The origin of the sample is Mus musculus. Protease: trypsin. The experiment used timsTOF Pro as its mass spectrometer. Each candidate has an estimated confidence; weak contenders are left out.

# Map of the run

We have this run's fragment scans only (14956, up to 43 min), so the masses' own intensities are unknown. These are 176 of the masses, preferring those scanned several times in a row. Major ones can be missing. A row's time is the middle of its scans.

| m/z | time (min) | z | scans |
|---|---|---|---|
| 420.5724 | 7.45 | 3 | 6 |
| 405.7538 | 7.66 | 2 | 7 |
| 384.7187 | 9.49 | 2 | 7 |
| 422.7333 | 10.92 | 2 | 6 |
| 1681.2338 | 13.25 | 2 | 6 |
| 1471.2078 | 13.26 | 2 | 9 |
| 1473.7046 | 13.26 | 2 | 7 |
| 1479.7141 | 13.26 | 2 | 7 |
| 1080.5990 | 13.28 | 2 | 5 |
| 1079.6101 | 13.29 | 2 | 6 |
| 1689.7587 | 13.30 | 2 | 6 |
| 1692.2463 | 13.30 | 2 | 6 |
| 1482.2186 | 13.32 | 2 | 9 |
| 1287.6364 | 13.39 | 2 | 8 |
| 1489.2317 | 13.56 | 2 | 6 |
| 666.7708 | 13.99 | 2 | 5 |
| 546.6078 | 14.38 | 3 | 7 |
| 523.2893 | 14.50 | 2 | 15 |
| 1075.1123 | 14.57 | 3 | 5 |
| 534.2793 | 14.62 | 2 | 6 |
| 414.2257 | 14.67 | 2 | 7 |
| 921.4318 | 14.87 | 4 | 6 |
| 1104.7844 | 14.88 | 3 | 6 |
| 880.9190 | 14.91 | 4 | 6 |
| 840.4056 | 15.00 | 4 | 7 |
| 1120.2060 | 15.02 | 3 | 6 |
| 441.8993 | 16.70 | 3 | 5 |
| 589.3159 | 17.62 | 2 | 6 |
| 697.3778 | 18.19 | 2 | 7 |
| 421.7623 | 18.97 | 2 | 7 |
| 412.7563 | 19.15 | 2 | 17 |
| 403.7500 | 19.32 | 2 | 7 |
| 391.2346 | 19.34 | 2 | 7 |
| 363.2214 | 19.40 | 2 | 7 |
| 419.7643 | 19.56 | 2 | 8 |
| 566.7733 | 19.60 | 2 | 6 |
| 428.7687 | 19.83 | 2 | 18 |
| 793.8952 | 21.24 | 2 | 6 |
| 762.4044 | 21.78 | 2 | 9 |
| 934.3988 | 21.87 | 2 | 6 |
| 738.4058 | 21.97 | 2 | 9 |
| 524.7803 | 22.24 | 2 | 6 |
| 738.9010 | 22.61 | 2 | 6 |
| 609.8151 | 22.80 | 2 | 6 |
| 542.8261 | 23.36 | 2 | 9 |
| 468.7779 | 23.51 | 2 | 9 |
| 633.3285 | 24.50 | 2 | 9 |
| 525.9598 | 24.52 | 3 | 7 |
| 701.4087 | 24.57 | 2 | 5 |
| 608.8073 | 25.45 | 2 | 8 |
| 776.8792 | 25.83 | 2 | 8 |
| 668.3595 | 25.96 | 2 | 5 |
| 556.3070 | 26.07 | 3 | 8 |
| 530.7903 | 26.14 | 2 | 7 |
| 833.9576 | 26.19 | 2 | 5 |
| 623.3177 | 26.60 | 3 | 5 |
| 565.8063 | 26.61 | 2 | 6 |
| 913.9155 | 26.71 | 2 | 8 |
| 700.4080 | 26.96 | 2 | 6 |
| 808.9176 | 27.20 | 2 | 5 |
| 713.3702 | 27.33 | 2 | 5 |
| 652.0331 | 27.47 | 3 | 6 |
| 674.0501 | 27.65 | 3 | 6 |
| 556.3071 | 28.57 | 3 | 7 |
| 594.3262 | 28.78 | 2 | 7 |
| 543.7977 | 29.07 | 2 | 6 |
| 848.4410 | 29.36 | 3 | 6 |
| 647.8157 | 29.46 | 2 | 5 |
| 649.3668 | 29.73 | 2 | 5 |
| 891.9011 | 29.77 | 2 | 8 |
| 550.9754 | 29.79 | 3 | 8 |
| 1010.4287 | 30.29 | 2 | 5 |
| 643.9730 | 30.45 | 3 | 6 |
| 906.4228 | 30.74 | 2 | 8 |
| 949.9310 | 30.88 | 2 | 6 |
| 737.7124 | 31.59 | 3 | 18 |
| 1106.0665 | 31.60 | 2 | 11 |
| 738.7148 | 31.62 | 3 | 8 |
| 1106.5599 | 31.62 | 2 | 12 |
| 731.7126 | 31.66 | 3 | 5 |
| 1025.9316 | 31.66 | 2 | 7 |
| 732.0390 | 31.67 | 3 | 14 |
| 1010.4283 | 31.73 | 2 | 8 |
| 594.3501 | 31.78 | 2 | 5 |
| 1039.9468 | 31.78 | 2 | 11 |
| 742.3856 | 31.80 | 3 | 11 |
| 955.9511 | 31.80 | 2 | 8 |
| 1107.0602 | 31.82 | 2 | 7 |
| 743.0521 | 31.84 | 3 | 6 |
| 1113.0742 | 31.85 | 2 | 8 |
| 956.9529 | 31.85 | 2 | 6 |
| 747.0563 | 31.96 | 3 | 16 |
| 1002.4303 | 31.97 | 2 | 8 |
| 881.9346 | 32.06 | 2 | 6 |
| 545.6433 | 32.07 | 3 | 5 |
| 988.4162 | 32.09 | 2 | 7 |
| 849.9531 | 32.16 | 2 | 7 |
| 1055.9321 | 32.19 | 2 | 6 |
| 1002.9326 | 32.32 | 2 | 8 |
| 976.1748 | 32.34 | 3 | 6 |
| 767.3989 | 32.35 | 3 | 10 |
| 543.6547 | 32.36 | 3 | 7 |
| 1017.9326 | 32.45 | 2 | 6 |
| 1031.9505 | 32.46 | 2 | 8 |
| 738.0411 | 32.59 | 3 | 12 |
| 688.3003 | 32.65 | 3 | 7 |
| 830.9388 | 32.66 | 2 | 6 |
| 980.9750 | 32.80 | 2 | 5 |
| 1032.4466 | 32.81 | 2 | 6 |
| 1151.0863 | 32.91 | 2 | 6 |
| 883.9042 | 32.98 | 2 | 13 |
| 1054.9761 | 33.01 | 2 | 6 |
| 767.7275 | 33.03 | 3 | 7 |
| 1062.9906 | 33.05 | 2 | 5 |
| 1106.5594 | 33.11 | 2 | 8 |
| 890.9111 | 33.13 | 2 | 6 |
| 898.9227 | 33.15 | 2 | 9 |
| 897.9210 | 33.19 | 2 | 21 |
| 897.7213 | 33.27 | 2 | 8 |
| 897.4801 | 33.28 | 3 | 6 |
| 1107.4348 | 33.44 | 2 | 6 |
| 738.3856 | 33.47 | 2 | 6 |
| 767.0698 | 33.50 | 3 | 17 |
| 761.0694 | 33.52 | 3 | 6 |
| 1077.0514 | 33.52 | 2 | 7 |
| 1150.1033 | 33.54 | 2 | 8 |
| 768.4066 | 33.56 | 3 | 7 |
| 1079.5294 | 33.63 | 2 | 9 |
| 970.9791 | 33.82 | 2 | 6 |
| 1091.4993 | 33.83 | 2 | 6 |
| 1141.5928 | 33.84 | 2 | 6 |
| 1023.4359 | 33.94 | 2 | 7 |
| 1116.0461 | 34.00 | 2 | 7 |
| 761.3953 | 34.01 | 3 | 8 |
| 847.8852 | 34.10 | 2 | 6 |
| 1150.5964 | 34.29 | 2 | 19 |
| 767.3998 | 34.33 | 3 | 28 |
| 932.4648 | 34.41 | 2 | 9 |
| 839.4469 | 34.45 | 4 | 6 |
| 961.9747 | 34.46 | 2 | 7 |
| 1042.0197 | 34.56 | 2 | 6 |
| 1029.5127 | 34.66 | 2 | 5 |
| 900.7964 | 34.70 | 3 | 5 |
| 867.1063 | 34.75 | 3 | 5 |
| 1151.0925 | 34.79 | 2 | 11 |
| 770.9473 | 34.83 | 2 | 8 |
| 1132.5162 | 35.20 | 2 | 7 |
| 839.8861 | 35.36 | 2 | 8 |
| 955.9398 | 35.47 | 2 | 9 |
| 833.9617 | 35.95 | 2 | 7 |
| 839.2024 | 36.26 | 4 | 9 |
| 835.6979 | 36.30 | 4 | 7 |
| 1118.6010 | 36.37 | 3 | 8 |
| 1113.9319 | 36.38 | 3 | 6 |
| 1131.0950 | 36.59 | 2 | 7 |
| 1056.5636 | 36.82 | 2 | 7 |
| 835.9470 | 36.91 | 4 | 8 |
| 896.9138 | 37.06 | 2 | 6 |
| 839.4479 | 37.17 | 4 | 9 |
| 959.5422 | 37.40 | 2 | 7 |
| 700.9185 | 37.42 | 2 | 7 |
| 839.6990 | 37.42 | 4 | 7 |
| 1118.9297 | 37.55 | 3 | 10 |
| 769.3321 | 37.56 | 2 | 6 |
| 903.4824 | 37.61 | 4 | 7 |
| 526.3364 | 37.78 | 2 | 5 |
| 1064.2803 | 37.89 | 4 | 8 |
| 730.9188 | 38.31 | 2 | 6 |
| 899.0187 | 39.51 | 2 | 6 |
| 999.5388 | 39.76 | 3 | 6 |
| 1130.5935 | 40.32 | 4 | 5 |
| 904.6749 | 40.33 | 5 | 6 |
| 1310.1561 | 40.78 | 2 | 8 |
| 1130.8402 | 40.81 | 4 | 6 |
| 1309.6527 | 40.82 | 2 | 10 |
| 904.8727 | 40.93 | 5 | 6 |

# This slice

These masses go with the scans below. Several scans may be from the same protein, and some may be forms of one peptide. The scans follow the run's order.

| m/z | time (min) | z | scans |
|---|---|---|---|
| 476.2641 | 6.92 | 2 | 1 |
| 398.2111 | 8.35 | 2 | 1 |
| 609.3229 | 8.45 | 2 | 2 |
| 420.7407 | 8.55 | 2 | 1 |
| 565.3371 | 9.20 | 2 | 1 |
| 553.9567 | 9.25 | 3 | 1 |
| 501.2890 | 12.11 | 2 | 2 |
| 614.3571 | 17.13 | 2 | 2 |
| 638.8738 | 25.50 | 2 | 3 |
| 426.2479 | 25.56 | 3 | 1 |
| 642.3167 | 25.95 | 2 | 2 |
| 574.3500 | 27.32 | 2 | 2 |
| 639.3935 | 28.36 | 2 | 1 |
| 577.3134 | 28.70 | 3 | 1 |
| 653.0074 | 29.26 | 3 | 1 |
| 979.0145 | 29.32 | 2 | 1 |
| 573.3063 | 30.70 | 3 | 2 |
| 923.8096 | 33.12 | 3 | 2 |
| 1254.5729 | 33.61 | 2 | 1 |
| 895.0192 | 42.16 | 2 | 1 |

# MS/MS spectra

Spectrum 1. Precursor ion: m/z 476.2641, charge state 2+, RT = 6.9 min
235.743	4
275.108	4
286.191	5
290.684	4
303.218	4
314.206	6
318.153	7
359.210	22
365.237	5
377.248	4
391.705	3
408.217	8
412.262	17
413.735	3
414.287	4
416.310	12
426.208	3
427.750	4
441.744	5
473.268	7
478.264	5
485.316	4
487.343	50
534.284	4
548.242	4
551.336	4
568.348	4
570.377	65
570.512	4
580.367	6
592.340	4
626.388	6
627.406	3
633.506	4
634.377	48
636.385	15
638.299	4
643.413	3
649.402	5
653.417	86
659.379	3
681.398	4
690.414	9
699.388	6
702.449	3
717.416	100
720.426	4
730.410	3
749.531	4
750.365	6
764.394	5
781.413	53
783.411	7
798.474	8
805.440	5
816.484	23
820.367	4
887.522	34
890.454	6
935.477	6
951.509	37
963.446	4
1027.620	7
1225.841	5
Ion assignments: 286.191 is y2-NH3; 303.218 is y2; 318.153 is b3; 416.310 is y3; 487.343 is y4; 570.377 is y5-CH4SO; 634.377 is y5; 717.416 is y6-CH4SO; 764.394 is y6-NH3; 781.413 is y6; 816.484 is y7-CH4SO
Potential peptides:
1. AVM[+15.9949]M[+15.9949]AIKR (65%)
From: Isoleucine--tRNA ligase, cytoplasmic (Iars1, Q8BU30), if the peptide is right

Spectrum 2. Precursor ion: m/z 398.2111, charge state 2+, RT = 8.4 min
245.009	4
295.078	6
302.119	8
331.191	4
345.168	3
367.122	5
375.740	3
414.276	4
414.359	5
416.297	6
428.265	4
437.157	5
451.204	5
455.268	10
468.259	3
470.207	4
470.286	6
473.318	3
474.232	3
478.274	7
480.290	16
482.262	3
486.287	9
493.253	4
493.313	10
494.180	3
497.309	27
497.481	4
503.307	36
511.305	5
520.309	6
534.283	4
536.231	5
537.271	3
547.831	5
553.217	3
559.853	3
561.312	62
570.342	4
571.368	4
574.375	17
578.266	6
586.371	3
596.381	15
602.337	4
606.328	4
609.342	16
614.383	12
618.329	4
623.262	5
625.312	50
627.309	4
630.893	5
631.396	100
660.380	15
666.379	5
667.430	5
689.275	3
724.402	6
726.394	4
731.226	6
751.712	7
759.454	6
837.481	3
Ion assignments: 478.274 is y4; 536.231 is b5; 625.312 is y5
Potential peptides:
1. AVM[+15.9949]M[+15.9949]AIK (90%)
From: Isoleucine--tRNA ligase, cytoplasmic (Iars1, Q8BU30)

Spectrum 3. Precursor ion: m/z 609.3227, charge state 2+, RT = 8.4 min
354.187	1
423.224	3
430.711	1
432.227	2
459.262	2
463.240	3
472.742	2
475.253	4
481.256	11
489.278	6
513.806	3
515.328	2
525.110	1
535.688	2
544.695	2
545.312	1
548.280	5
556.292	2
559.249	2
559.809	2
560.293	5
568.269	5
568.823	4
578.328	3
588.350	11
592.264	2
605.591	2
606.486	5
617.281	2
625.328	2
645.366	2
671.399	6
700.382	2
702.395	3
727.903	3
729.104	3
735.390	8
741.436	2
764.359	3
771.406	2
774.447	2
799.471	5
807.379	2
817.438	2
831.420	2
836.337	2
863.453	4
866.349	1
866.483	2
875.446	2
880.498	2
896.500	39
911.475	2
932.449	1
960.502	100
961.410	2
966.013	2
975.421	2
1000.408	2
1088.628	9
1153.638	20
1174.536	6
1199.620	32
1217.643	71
Ion assignments: 423.224 is y7-H2O²⁺; 432.227 is y7²⁺; 489.278 is y4; 588.350 is y5; 735.390 is y6; 863.453 is y7; 896.500 is y8-CH4SO; 911.475 is b8-H2O; 960.502 is y8; 1217.643 is p
Potential peptides:
1. EKPQM[+15.9949]VTVNR (99%)
From: Cell division cycle and apoptosis regulator protein 1 (Ccar1, Q8CH18)

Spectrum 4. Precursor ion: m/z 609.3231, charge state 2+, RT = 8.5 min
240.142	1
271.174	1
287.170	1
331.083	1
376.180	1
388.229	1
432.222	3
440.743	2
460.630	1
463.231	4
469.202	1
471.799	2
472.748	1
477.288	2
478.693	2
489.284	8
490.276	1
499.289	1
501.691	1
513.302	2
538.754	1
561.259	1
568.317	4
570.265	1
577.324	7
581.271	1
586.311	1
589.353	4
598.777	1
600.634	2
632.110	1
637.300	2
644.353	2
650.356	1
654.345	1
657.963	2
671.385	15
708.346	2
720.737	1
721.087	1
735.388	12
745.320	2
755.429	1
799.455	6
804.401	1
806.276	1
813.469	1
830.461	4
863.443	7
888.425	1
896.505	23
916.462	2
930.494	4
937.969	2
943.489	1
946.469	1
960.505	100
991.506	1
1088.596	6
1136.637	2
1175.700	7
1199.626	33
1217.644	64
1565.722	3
Same precursor as scan 3 and at about the same time. The peaks in common include scan 3's y4, y6, y7, y7²⁺ and y8.
Ion assignments: 388.229 is y3; 432.222 is y7²⁺; 489.284 is y4; 577.324 is p-CH4SO²⁺; 671.385 is y6-CH4SO; 735.388 is y6; 863.443 is y7; 896.505 is y8-CH4SO; 943.489 is y8-NH3; 960.505 is y8; 1088.596 is y9; 1217.644 is p
Potential peptides:
1. EKPQM[+15.9949]VTVNR (99%)
From: Cell division cycle and apoptosis regulator protein 1 (Ccar1, Q8CH18)

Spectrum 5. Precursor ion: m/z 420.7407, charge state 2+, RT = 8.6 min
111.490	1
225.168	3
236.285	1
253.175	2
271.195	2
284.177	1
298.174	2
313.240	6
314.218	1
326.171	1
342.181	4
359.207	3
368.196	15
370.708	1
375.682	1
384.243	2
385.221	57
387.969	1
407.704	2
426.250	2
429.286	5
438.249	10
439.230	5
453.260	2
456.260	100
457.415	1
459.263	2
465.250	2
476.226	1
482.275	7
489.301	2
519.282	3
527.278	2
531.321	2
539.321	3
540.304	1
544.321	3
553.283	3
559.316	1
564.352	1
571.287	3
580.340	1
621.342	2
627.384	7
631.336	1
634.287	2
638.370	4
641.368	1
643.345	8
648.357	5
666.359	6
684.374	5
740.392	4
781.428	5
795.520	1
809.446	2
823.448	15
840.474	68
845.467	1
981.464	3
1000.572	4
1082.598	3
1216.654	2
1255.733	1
Ion assignments: 326.171 is internal-LDP; 342.181 is y3-NH3; 359.207 is y3; 368.196 is b3-NH3; 385.221 is b3; 438.249 is y4-H2O; 439.230 is y4-NH3; 456.260 is y4; 465.250 is b4-NH3; 482.275 is b4; 553.283 is y5-H2O; 571.287 is y5; 638.370 is a6; 648.357 is b6-H2O; 666.359 is b6; 684.374 is y6; 840.474 is p
Potential peptides:
1. RLDPPSR (99%)
From: Cell division cycle and apoptosis regulator protein 1 (Ccar1, Q8CH18)

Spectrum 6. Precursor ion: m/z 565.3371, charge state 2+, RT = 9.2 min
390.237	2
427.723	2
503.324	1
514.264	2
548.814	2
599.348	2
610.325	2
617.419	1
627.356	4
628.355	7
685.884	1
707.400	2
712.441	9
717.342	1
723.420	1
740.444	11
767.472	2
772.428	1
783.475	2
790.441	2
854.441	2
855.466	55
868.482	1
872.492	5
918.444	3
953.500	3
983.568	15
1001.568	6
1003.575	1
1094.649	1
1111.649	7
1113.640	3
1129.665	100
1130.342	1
Ion assignments: 390.237 is y3; 503.324 is y4; 514.264 is b4; 610.325 is b5-NH3; 627.356 is b5; 712.441 is a6; 723.420 is b6-NH3; 740.444 is b6; 855.466 is b7; 983.568 is b8; 1129.665 is p
Potential peptides:
1. VREELIDKK (99%)
From: Isoleucine--tRNA ligase, cytoplasmic (Iars1, Q8BU30)

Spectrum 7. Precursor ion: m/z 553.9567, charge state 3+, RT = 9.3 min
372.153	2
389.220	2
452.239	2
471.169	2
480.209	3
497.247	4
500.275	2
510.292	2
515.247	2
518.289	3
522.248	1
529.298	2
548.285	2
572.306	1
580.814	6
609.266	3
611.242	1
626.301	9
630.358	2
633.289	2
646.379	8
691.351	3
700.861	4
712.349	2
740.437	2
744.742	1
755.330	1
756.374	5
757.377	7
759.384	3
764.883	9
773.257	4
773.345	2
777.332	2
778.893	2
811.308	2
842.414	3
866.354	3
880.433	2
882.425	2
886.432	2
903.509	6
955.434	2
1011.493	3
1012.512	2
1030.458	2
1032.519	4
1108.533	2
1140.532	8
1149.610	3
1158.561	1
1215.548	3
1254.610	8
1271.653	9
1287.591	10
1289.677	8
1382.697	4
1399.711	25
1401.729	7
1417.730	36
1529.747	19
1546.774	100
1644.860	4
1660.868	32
Ion assignments: 452.239 is y7²⁺; 500.275 is y4-H2O; 515.247 is internal-EEQK; 518.289 is y4; 548.285 is p-NH3³⁺; 572.306 is y9-NH3²⁺; 580.814 is y9²⁺; 646.379 is y5; 700.861 is y11-NH3²⁺; 757.377 is b6; 764.883 is y12-H2O²⁺; 886.432 is b7; 1032.519 is y8; 1254.610 is b10-NH3; 1271.653 is y10-NH3; 1399.711 is y11-H2O; 1417.730 is y11; 1529.747 is y12-NH3; 1546.774 is y12
Potential peptides:
1. IEEQKEEQKELEK (99%)
From: Cell division cycle and apoptosis regulator protein 1 (Ccar1, Q8CH18)

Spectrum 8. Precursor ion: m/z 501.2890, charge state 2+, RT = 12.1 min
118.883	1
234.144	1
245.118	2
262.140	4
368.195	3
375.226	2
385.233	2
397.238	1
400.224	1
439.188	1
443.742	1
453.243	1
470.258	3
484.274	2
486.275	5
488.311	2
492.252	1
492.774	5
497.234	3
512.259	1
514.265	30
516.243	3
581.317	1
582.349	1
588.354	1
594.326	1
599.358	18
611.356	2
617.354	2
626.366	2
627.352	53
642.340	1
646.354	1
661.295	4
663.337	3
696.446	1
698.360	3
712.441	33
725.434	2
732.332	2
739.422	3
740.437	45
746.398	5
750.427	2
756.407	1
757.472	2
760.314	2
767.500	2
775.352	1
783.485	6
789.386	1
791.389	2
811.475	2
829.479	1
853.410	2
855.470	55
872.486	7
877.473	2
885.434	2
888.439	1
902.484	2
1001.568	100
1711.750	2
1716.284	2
Against scan 6, the neutral mass is about 128.10 Da lighter. The peaks in common include that scan's b4, b5, b6 and b7. Moved by the same mass: scan 6's y3 to 262.140 (y2 here), y4 to 375.226 (y3 here).
Ion assignments: 245.118 is y2-NH3; 262.140 is y2; 368.195 is b3-NH3; 375.226 is y3; 488.311 is y4; 492.774 is p-NH3²⁺; 497.234 is b4-NH3; 514.265 is b4; 599.358 is a5; 617.354 is y5; 627.352 is b5; 712.441 is a6; 740.437 is b6; 746.398 is y6; 855.470 is b7; 1001.568 is p
Potential peptides:
1. VREELIDK (99%)
From: Isoleucine--tRNA ligase, cytoplasmic (Iars1, Q8BU30)

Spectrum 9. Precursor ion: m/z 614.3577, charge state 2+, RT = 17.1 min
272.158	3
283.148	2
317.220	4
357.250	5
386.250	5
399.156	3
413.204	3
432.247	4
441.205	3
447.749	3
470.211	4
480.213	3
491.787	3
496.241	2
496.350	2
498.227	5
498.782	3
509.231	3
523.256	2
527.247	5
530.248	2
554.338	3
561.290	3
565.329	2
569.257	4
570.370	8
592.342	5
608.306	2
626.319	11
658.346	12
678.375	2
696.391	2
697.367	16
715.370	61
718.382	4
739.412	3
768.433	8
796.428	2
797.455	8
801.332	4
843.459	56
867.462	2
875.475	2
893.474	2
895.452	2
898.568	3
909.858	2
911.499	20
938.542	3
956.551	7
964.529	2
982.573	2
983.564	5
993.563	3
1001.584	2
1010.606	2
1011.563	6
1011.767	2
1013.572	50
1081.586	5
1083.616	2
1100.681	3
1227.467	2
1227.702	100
Ion assignments: 272.158 is b3; 317.220 is y3; 399.156 is internal-GPED; 432.247 is y4; 498.782 is y10-NH3²⁺; 561.290 is y5; 570.370 is b6; 658.346 is y6; 697.367 is y7-H2O; 715.370 is y7; 843.459 is y8; 893.474 is b9-H2O; 911.499 is b9; 938.542 is y9-H2O; 956.551 is y9; 1013.572 is y10; 1081.586 is b11; 1227.702 is p
Potential peptides:
1. TLGIKGPEDVAK (99%)
From: Isoleucine--tRNA ligase, cytoplasmic (Iars1, Q8BU30)

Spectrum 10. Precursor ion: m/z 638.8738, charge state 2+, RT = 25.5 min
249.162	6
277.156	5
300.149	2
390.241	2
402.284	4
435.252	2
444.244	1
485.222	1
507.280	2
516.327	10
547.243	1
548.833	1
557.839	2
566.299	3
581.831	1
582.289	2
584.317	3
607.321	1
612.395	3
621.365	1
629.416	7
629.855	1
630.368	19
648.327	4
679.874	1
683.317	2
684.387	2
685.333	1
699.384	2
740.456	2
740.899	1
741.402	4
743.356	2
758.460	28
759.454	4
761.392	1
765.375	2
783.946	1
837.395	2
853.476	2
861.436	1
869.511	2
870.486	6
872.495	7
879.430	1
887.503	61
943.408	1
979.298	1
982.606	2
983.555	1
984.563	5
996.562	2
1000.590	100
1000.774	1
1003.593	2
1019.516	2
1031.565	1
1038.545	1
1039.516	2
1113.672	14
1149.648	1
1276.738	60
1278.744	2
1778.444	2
Ion assignments: 249.162 is a2; 277.156 is b2; 390.241 is b3; 402.284 is y3; 435.252 is y7-H2O²⁺; 516.327 is y4; 548.833 is y9-NH3²⁺; 612.395 is y5-NH3; 629.416 is y5; 629.855 is p-H2O²⁺; 630.368 is p-NH3²⁺; 648.327 is b5; 740.456 is y6-H2O; 758.460 is y6; 870.486 is y7-NH3; 887.503 is y7; 983.555 is y8-NH3; 1000.590 is y8; 1113.672 is y9; 1276.738 is p
Potential peptides:
1. YIIEELNVRK (99%)
From: Isoleucine--tRNA ligase, cytoplasmic (Iars1, Q8BU30)

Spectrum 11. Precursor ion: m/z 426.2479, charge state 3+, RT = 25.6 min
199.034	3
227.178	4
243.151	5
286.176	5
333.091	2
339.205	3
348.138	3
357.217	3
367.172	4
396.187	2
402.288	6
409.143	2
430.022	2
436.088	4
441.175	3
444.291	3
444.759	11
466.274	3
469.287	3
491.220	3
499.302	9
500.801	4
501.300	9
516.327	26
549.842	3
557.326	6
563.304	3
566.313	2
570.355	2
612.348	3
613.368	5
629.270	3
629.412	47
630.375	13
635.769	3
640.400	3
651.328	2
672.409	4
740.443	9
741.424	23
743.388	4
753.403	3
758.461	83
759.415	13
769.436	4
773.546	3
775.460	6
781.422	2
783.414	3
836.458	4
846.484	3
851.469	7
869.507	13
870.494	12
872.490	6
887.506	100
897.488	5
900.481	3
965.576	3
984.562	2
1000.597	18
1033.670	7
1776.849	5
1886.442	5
The same neutral mass as scan 10, in a different charge state and at about the same time. Shared peaks include that scan's y3, y4, y5, y6, y7 and y8.
Ion assignments: 227.178 is internal-II; 402.288 is y3; 499.302 is y4-NH3; 500.801 is y8²⁺; 516.327 is y4; 557.326 is y9²⁺; 629.412 is y5; 740.443 is y6-H2O; 741.424 is y6-NH3; 743.388 is b6-H2O; 758.461 is y6; 869.507 is y7-H2O; 870.494 is y7-NH3; 887.506 is y7; 1000.597 is y8
Potential peptides:
1. YIIEELNVRK (99%)
From: Isoleucine--tRNA ligase, cytoplasmic (Iars1, Q8BU30)

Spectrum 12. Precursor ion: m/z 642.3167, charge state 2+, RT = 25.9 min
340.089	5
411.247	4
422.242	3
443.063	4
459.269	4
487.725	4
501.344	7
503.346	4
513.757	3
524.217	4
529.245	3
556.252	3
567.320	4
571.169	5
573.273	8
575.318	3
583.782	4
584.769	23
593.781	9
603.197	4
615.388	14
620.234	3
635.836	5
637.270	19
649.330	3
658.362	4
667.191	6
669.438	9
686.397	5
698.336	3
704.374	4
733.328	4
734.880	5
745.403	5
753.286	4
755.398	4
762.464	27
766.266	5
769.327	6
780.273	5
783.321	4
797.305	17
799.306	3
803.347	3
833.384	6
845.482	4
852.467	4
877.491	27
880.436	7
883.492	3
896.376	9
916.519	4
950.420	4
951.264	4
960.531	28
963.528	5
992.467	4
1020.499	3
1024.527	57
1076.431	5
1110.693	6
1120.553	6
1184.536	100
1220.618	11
Ion assignments: 501.344 is y4; 583.782 is y9-H2O²⁺; 615.388 is y5; 762.464 is y6; 766.266 is b6-NH3; 877.491 is y7; 896.376 is b7; 960.531 is y8-CH4SO; 1024.527 is y8; 1120.553 is y9-CH4SO; 1184.536 is y9
Potential peptides:
1. VC[+57.0215]M[+15.9949]DFNIIQK (99%)
From: Isoleucine--tRNA ligase, cytoplasmic (Iars1, Q8BU30)

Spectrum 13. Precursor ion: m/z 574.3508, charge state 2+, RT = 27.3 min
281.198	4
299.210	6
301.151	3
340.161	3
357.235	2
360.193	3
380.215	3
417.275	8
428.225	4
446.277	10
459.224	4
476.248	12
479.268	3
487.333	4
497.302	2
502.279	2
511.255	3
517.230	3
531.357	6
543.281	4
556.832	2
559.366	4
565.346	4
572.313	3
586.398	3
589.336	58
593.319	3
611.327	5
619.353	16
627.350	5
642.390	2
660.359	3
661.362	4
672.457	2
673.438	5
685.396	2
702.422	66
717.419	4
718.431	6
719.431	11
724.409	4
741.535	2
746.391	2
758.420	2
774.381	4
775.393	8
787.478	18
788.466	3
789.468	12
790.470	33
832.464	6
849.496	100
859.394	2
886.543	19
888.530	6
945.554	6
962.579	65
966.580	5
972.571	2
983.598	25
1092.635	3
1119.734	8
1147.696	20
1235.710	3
Ion assignments: 281.198 is b3-H2O; 299.210 is b3; 446.277 is b4; 459.224 is y4-NH3; 476.248 is y4; 487.333 is internal-LFIL; 559.366 is b5; 565.346 is p-H2O²⁺; 572.313 is y5-NH3; 589.336 is y5; 672.457 is b6; 685.396 is y6-NH3; 702.422 is y6; 832.464 is y7-NH3; 849.496 is y7; 945.554 is y8-NH3; 962.579 is y8; 1147.696 is p
Potential peptides:
1. GKLFILTEAR (99%)
From: Isoleucine--tRNA ligase, cytoplasmic (Iars1, Q8BU30)
Probable second peptide in the scan: YPVNSVNILK [z=2] - 360.193 is b3; 586.398 is y5; 774.381 is b7; 787.478 is y7; 886.543 is y8; 983.598 is y9

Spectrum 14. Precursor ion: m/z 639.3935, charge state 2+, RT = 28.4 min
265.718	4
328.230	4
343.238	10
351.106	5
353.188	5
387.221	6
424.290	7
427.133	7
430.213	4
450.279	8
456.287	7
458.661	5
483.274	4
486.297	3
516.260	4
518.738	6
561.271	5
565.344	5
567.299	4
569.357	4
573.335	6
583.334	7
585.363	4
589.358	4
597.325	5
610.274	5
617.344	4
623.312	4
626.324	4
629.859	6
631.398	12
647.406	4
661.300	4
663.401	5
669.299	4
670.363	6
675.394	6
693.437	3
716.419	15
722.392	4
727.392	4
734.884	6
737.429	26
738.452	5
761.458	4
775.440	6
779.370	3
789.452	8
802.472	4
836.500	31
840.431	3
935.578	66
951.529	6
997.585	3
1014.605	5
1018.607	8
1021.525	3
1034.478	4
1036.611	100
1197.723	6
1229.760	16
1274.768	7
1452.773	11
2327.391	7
Ion assignments: 343.238 is b3; 450.279 is y4; 737.429 is y7; 836.500 is y8; 935.578 is y9; 1014.605 is b10-H2O; 1018.607 is y10-H2O; 1036.611 is y10
Potential peptides:
1. LKTVVTSVFGVK (90%)
From: Isoleucine--tRNA ligase, cytoplasmic (Iars1, Q8BU30)

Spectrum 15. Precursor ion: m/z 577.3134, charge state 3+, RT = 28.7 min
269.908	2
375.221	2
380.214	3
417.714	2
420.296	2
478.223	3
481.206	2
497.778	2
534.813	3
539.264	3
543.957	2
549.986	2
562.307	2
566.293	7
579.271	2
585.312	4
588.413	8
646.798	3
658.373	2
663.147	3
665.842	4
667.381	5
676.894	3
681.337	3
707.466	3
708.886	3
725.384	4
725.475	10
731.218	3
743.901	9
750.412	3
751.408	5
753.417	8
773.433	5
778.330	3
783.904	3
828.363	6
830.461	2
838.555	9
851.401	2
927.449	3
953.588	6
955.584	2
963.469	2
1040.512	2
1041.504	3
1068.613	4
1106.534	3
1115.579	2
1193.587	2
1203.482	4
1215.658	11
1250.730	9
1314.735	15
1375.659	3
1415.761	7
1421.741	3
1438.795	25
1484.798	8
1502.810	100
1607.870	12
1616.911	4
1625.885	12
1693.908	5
Ion assignments: 481.206 is internal-DDIH; 534.813 is y9²⁺; 588.413 is y5; 707.466 is y6-H2O; 725.475 is y6; 783.904 is b14-NH3²⁺; 838.555 is y7; 953.588 is y8; 1068.613 is y9; 1215.658 is y10; 1250.730 is y11-CH4SO; 1314.735 is y11; 1415.761 is y12; 1484.798 is y13-H2O; 1502.810 is y13
Potential peptides:
1. NLSTVM[+15.9949]DDIHTVLKK (99%)
From: Cell division cycle and apoptosis regulator protein 1 (Ccar1, Q8CH18)

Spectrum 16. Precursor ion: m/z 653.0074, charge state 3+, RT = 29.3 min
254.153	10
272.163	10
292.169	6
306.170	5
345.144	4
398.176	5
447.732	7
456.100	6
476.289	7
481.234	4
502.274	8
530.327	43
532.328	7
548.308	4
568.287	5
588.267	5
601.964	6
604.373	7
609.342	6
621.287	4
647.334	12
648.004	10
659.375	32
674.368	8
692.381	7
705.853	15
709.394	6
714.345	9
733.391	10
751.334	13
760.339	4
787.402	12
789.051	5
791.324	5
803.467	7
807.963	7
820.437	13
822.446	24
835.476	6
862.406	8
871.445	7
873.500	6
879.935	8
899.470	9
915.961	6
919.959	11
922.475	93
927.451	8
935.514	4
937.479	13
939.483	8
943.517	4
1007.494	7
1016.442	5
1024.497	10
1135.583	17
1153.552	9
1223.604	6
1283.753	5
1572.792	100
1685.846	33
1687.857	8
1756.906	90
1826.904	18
Ion assignments: 254.153 is b3-H2O; 272.163 is b3; 292.169 is internal-YK; 345.144 is internal-QES; 476.289 is internal-ALYK; 530.327 is y4; 548.308 is b5; 568.287 is b10²⁺; 647.334 is p-NH3³⁺; 659.375 is y5; 714.345 is b12²⁺; 822.446 is y6; 922.475 is y15²⁺; 937.479 is y7; 1007.494 is y8-NH3; 1024.497 is y8; 1135.583 is b10; 1153.552 is y9; 1572.792 is y12; 1685.846 is y13; 1756.906 is y14; 1826.904 is y15-NH3
Potential peptides:
1. LSALYKQESDYEILER (99%)
From: Isoleucine--tRNA ligase, cytoplasmic (Iars1, Q8BU30)

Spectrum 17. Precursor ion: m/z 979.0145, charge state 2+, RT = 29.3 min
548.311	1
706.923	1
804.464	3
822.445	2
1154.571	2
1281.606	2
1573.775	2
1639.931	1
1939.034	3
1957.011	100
Ion assignments: 548.311 is b5; 804.464 is b7; 822.445 is y6; 1281.606 is y10
Potential peptides:
1. LSALYKQESDYEILER (90%)
From: Isoleucine--tRNA ligase, cytoplasmic (Iars1, Q8BU30)

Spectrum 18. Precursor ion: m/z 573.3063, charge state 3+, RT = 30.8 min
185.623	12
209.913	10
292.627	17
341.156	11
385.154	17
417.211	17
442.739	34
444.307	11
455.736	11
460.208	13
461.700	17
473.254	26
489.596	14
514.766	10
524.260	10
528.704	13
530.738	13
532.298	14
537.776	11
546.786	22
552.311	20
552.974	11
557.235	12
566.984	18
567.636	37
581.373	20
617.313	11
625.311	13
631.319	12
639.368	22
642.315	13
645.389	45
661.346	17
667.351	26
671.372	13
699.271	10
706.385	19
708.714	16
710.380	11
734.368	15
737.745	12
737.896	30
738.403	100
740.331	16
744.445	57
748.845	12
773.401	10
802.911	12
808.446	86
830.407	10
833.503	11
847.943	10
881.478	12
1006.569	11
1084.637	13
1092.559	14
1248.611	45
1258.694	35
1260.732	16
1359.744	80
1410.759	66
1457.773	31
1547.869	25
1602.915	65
Ion assignments: 455.736 is b8²⁺; 460.208 is b4; 473.254 is y7²⁺; 532.298 is y4; 567.636 is p-NH3³⁺; 642.315 is b6-H2O; 671.372 is y11-H2O²⁺; 737.896 is y12²⁺; 744.445 is y6-CH4SO; 773.401 is b7; 808.446 is y6; 1258.694 is y10; 1359.744 is y11; 1457.773 is y12-NH3
Potential peptides:
1. DKDTLSIHYLM[+15.9949]LPR (90%)
From: Isoleucine--tRNA ligase, cytoplasmic (Iars1, Q8BU30)

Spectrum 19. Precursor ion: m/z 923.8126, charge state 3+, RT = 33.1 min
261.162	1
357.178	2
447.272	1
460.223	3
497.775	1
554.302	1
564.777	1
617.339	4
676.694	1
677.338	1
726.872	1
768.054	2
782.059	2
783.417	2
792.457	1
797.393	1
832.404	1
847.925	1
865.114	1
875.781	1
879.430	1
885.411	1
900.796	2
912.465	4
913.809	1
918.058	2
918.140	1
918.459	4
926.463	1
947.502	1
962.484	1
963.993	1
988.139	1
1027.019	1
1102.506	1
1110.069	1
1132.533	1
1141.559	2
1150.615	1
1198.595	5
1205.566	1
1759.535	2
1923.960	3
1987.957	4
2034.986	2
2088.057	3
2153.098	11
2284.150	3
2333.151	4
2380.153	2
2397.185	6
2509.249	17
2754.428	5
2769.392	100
Ion assignments: 261.162 is b2; 554.302 is y9²⁺; 617.339 is b5; 726.872 is y12²⁺; 783.417 is y13²⁺; 847.925 is y14²⁺; 918.140 is p-NH3³⁺; 947.502 is b8; 962.484 is y16²⁺; 1141.559 is y19²⁺; 1198.595 is y20²⁺; 1923.960 is y16; 2034.986 is y17-NH3; 2153.098 is y18; 2509.249 is y21; 2769.392 is p
Potential peptides:
1. LFLNETQTQEITEDIPM[+31.9898]KTLNMK (25%)
2. LFLNETQTQEITEDIPMKTLNM[+31.9898]K (10%)
Same sequence; the site is what is uncertain.
From: Isoleucine--tRNA ligase, cytoplasmic (Iars1, Q8BU30), if the peptide is right

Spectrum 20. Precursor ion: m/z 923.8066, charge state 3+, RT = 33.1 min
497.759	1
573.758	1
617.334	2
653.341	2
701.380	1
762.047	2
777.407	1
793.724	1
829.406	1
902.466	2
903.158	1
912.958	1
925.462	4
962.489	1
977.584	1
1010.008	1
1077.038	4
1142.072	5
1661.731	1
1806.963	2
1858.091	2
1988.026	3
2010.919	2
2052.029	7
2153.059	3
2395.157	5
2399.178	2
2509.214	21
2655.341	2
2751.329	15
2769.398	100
Ion assignments: 497.759 is y8²⁺; 617.334 is b5; 829.406 is b7-NH3; 902.466 is p-CH4SO³⁺; 962.489 is y16²⁺; 1077.038 is y18²⁺; 1988.026 is y17-CH4SO; 2052.029 is y17; 2153.059 is y18; 2509.214 is y21; 2769.398 is p
Potential peptides:
1. LFLNETQTQEITEDIPM[+15.9949]KTLNM[+15.9949]K (60%)
From: Isoleucine--tRNA ligase, cytoplasmic (Iars1, Q8BU30), if the peptide is right

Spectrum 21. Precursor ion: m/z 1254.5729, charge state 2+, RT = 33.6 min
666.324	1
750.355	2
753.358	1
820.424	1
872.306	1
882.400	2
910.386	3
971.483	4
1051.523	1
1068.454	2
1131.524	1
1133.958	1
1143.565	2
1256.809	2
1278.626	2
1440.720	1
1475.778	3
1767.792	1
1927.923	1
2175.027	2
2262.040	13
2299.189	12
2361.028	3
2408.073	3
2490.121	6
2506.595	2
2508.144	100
Ion assignments: 666.324 is y5; 750.355 is b7; 753.358 is y6; 882.400 is y7; 910.386 is b8; 1068.454 is b10; 1131.524 is y20²⁺; 2262.040 is y20; 2508.144 is p
Potential peptides:
1. VM[+15.9949]PFSTAC[+57.0215]GTPLSNFESNQNYK (90%)
From: Isoleucine--tRNA ligase, cytoplasmic (Iars1, Q8BU30)

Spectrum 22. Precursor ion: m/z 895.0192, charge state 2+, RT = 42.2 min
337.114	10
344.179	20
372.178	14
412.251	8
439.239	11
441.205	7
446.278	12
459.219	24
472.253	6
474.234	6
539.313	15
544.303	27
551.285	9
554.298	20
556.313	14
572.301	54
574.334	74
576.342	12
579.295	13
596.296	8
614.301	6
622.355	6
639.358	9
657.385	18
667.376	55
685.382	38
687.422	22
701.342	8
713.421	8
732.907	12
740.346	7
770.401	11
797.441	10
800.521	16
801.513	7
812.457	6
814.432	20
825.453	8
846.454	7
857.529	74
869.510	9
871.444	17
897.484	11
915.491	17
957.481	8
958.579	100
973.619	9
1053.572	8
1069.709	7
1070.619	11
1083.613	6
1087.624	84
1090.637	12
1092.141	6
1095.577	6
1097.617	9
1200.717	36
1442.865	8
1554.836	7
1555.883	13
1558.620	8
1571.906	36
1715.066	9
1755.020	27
Ion assignments: 441.205 is b4-NH3; 657.385 is y10-H2O²⁺; 957.481 is b8
Potential peptides:
1. NEITELTRFIQRLR (20%)
2. QSKIDEAVLITWTKR picked at isotope +1 (15%)
The fragments do not clearly separate these candidates.

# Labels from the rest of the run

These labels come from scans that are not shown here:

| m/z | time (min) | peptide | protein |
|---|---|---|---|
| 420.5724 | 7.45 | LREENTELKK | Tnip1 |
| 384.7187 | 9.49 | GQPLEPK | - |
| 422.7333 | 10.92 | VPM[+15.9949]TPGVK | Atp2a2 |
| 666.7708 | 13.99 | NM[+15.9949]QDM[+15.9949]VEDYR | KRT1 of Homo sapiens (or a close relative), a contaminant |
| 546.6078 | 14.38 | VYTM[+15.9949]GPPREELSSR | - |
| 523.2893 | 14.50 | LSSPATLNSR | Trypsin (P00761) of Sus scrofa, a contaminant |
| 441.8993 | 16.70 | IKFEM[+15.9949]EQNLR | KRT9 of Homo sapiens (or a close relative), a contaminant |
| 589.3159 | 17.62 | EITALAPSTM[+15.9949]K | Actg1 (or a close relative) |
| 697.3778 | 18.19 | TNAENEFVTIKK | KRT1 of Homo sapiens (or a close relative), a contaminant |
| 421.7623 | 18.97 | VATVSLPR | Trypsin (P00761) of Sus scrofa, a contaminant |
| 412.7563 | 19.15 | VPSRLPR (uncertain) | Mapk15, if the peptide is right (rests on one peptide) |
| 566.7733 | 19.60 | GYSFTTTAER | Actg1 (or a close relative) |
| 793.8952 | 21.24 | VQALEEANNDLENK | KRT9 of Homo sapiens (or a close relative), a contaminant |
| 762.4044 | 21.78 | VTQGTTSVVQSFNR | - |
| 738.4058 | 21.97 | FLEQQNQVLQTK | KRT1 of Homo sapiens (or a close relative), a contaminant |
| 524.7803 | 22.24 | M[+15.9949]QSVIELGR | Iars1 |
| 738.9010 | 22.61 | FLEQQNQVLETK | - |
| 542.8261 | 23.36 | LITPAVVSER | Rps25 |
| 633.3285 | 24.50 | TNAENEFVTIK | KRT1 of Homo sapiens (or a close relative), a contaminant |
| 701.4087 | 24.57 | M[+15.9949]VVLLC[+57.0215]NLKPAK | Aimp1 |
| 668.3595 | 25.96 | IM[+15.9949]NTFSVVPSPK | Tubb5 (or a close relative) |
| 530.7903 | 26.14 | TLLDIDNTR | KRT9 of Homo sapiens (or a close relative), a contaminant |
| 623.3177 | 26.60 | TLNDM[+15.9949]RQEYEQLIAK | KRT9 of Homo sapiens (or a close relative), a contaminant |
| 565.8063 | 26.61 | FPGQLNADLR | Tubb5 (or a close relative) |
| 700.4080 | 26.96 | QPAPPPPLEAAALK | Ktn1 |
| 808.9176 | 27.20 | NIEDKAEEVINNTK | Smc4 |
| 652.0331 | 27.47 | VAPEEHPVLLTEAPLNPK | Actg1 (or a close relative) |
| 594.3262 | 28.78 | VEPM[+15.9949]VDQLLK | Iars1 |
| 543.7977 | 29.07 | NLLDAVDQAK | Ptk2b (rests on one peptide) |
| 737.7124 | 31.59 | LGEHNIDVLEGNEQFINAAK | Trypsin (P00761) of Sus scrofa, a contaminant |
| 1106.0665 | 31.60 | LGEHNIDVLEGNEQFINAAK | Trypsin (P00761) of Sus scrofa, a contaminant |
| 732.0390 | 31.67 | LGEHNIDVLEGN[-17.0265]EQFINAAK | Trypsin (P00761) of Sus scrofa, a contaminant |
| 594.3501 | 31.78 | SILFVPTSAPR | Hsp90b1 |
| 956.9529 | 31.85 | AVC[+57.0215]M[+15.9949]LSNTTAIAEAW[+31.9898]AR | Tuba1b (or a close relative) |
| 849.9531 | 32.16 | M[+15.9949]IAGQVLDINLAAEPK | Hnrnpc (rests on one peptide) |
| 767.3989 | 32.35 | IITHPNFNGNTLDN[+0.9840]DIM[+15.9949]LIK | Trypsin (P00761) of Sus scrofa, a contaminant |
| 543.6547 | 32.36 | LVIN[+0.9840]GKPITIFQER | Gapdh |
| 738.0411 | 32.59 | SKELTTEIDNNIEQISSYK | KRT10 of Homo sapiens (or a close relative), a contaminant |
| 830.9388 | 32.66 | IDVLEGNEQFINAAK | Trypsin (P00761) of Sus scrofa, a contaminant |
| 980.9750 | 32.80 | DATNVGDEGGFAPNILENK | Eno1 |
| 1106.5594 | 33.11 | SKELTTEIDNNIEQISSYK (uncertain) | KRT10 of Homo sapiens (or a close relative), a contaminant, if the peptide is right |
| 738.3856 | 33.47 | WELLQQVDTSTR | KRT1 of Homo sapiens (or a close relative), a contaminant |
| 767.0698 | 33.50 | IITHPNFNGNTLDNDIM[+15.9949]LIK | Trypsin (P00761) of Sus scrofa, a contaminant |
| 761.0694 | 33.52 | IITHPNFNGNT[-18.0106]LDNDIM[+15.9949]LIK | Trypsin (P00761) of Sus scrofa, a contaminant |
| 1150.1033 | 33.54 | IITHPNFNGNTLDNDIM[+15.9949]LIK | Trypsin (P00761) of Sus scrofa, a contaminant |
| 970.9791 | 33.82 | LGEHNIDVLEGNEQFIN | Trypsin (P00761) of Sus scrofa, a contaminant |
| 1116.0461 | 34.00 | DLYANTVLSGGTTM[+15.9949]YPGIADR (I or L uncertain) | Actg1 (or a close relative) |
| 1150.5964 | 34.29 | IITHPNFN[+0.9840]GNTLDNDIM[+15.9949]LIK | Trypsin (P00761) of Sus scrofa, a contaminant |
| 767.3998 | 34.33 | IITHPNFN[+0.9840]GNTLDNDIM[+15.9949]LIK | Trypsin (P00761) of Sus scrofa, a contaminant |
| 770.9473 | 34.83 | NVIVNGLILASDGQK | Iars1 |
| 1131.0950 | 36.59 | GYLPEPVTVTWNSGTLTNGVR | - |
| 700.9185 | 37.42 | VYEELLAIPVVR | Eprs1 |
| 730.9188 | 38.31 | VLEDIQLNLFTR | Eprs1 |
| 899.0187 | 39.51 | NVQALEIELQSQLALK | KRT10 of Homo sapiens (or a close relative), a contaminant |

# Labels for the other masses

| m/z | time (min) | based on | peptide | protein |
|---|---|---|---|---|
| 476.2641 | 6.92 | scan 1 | AVM[+15.9949]M[+15.9949]AIKR (uncertain) | Iars1, if the peptide is right |
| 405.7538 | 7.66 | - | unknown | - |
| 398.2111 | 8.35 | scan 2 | AVM[+15.9949]M[+15.9949]AIK | Iars1 |
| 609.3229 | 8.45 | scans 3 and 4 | EKPQM[+15.9949]VTVNR | Ccar1 |
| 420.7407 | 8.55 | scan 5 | RLDPPSR | Ccar1 |
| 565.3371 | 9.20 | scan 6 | VREELIDKK | Iars1 |
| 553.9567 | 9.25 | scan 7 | IEEQKEEQKELEK | Ccar1 |
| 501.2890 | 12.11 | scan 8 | VREELIDK | Iars1 |
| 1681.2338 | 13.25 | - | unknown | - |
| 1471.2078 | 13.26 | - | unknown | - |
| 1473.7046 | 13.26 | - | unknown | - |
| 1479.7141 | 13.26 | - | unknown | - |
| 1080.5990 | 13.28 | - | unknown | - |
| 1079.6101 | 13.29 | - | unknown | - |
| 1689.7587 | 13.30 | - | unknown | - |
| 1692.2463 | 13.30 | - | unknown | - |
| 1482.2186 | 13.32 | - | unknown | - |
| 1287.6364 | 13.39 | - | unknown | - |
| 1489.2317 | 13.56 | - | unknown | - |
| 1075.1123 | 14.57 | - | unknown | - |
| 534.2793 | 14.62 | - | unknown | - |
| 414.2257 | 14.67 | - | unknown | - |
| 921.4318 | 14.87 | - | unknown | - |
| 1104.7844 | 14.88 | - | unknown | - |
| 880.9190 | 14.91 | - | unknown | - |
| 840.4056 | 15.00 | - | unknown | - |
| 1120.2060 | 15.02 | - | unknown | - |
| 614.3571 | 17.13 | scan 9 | TLGIKGPEDVAK | Iars1 |
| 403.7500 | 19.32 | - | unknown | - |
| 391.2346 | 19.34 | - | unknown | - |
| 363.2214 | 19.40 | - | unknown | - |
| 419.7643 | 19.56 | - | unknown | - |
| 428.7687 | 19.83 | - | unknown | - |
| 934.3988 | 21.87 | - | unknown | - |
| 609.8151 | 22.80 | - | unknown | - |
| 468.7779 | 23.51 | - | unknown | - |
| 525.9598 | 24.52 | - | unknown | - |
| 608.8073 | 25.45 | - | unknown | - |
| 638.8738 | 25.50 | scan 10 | YIIEELNVRK | Iars1 |
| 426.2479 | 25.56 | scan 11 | YIIEELNVRK | Iars1 |
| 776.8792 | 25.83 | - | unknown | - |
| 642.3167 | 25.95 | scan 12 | VC[+57.0215]M[+15.9949]DFNIIQK | Iars1 |
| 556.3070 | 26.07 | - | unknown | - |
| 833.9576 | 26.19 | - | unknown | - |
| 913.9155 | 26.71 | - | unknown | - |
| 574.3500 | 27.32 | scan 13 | GKLFILTEAR | Iars1 |
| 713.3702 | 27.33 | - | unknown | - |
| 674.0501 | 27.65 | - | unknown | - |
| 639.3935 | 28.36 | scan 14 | LKTVVTSVFGVK | Iars1 |
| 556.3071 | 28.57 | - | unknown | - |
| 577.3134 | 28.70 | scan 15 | NLSTVM[+15.9949]DDIHTVLKK | Ccar1 |
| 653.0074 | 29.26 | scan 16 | LSALYKQESDYEILER | Iars1 |
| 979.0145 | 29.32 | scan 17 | LSALYKQESDYEILER | Iars1 |
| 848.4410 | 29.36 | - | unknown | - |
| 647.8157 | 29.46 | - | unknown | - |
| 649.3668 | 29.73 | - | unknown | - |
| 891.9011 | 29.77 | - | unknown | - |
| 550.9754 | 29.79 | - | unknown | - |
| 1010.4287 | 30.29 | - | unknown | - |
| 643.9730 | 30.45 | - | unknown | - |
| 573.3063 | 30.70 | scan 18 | DKDTLSIHYLM[+15.9949]LPR | Iars1 |
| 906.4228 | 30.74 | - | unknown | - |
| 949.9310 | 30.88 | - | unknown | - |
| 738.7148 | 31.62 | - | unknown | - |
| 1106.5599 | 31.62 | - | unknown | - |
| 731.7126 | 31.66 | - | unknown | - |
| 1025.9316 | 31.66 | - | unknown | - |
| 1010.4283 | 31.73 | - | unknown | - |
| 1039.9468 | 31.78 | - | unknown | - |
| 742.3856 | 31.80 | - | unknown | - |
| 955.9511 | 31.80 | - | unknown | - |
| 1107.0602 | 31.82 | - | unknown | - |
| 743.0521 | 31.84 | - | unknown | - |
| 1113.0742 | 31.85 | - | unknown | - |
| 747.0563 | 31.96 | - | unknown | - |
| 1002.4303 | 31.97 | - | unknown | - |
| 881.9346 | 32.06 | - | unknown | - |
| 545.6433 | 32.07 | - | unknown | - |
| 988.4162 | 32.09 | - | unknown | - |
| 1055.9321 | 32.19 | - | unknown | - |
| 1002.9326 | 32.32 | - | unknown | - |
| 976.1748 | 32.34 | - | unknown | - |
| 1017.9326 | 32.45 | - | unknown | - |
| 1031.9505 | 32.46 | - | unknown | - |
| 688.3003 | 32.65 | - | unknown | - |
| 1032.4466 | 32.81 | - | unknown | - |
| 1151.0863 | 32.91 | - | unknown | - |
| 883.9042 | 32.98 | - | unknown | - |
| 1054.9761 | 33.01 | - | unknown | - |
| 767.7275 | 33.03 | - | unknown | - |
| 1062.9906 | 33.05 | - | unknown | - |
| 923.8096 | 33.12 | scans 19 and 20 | LFLNETQTQEITEDIPM[+15.9949]KTLNM[+15.9949]K (uncertain) | Iars1, if the peptide is right |
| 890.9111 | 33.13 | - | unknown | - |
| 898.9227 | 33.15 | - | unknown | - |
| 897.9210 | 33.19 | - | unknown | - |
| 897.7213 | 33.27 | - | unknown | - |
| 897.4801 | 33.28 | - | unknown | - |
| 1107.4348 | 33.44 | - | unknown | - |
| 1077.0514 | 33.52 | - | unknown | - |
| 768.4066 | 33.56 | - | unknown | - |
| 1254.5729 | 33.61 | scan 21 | VM[+15.9949]PFSTAC[+57.0215]GTPLSNFESNQNYK | Iars1 |
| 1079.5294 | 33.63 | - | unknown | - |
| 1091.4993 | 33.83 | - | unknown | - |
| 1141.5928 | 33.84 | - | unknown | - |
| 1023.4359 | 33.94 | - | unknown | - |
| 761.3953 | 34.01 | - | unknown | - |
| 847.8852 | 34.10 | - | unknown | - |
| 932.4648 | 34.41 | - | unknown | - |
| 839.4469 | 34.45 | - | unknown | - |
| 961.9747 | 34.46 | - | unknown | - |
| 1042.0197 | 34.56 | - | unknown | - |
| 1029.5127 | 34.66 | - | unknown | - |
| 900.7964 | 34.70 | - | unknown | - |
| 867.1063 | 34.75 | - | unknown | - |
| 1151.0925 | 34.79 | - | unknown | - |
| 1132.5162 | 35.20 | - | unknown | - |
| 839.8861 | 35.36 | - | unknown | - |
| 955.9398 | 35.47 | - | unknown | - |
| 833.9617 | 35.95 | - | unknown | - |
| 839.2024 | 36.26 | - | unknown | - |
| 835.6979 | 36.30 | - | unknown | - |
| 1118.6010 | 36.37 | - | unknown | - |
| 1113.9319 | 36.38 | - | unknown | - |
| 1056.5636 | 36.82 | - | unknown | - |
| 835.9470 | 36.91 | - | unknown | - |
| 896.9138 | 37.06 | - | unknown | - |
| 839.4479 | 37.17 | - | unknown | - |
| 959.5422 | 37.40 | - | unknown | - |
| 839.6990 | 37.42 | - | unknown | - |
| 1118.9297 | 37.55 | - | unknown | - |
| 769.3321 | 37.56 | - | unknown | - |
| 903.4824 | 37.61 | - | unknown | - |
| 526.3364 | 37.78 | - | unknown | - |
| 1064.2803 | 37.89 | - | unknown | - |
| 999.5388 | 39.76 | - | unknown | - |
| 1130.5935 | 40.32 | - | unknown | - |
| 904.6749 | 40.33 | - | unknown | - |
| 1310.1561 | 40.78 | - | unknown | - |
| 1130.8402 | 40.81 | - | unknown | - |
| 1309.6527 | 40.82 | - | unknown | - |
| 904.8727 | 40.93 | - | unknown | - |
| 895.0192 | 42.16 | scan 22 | NEITELTRFIQRLR (only a guess) | - |

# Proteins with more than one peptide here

- Scans 2, 6, 8, 9, 10, 11, 12, 13, 14, 16, 17, 18 and 21: 11 peptides of Isoleucine--tRNA ligase, cytoplasmic (Iars1, Q8BU30). These scans cover residues 99-110, 178-199, 253-278, 335-344, 795-817, 869-878, 911-917 and 1114-1125 of its 1262 residues. Scans 1, 19 and 20 may belong here too.
- Scans 3, 4, 5, 7 and 15: 4 peptides of Cell division cycle and apoptosis regulator protein 1 (Ccar1, Q8CH18). These scans cover residues 291-297, 669-681, 910-919 and 1113-1127 of its 1146 residues.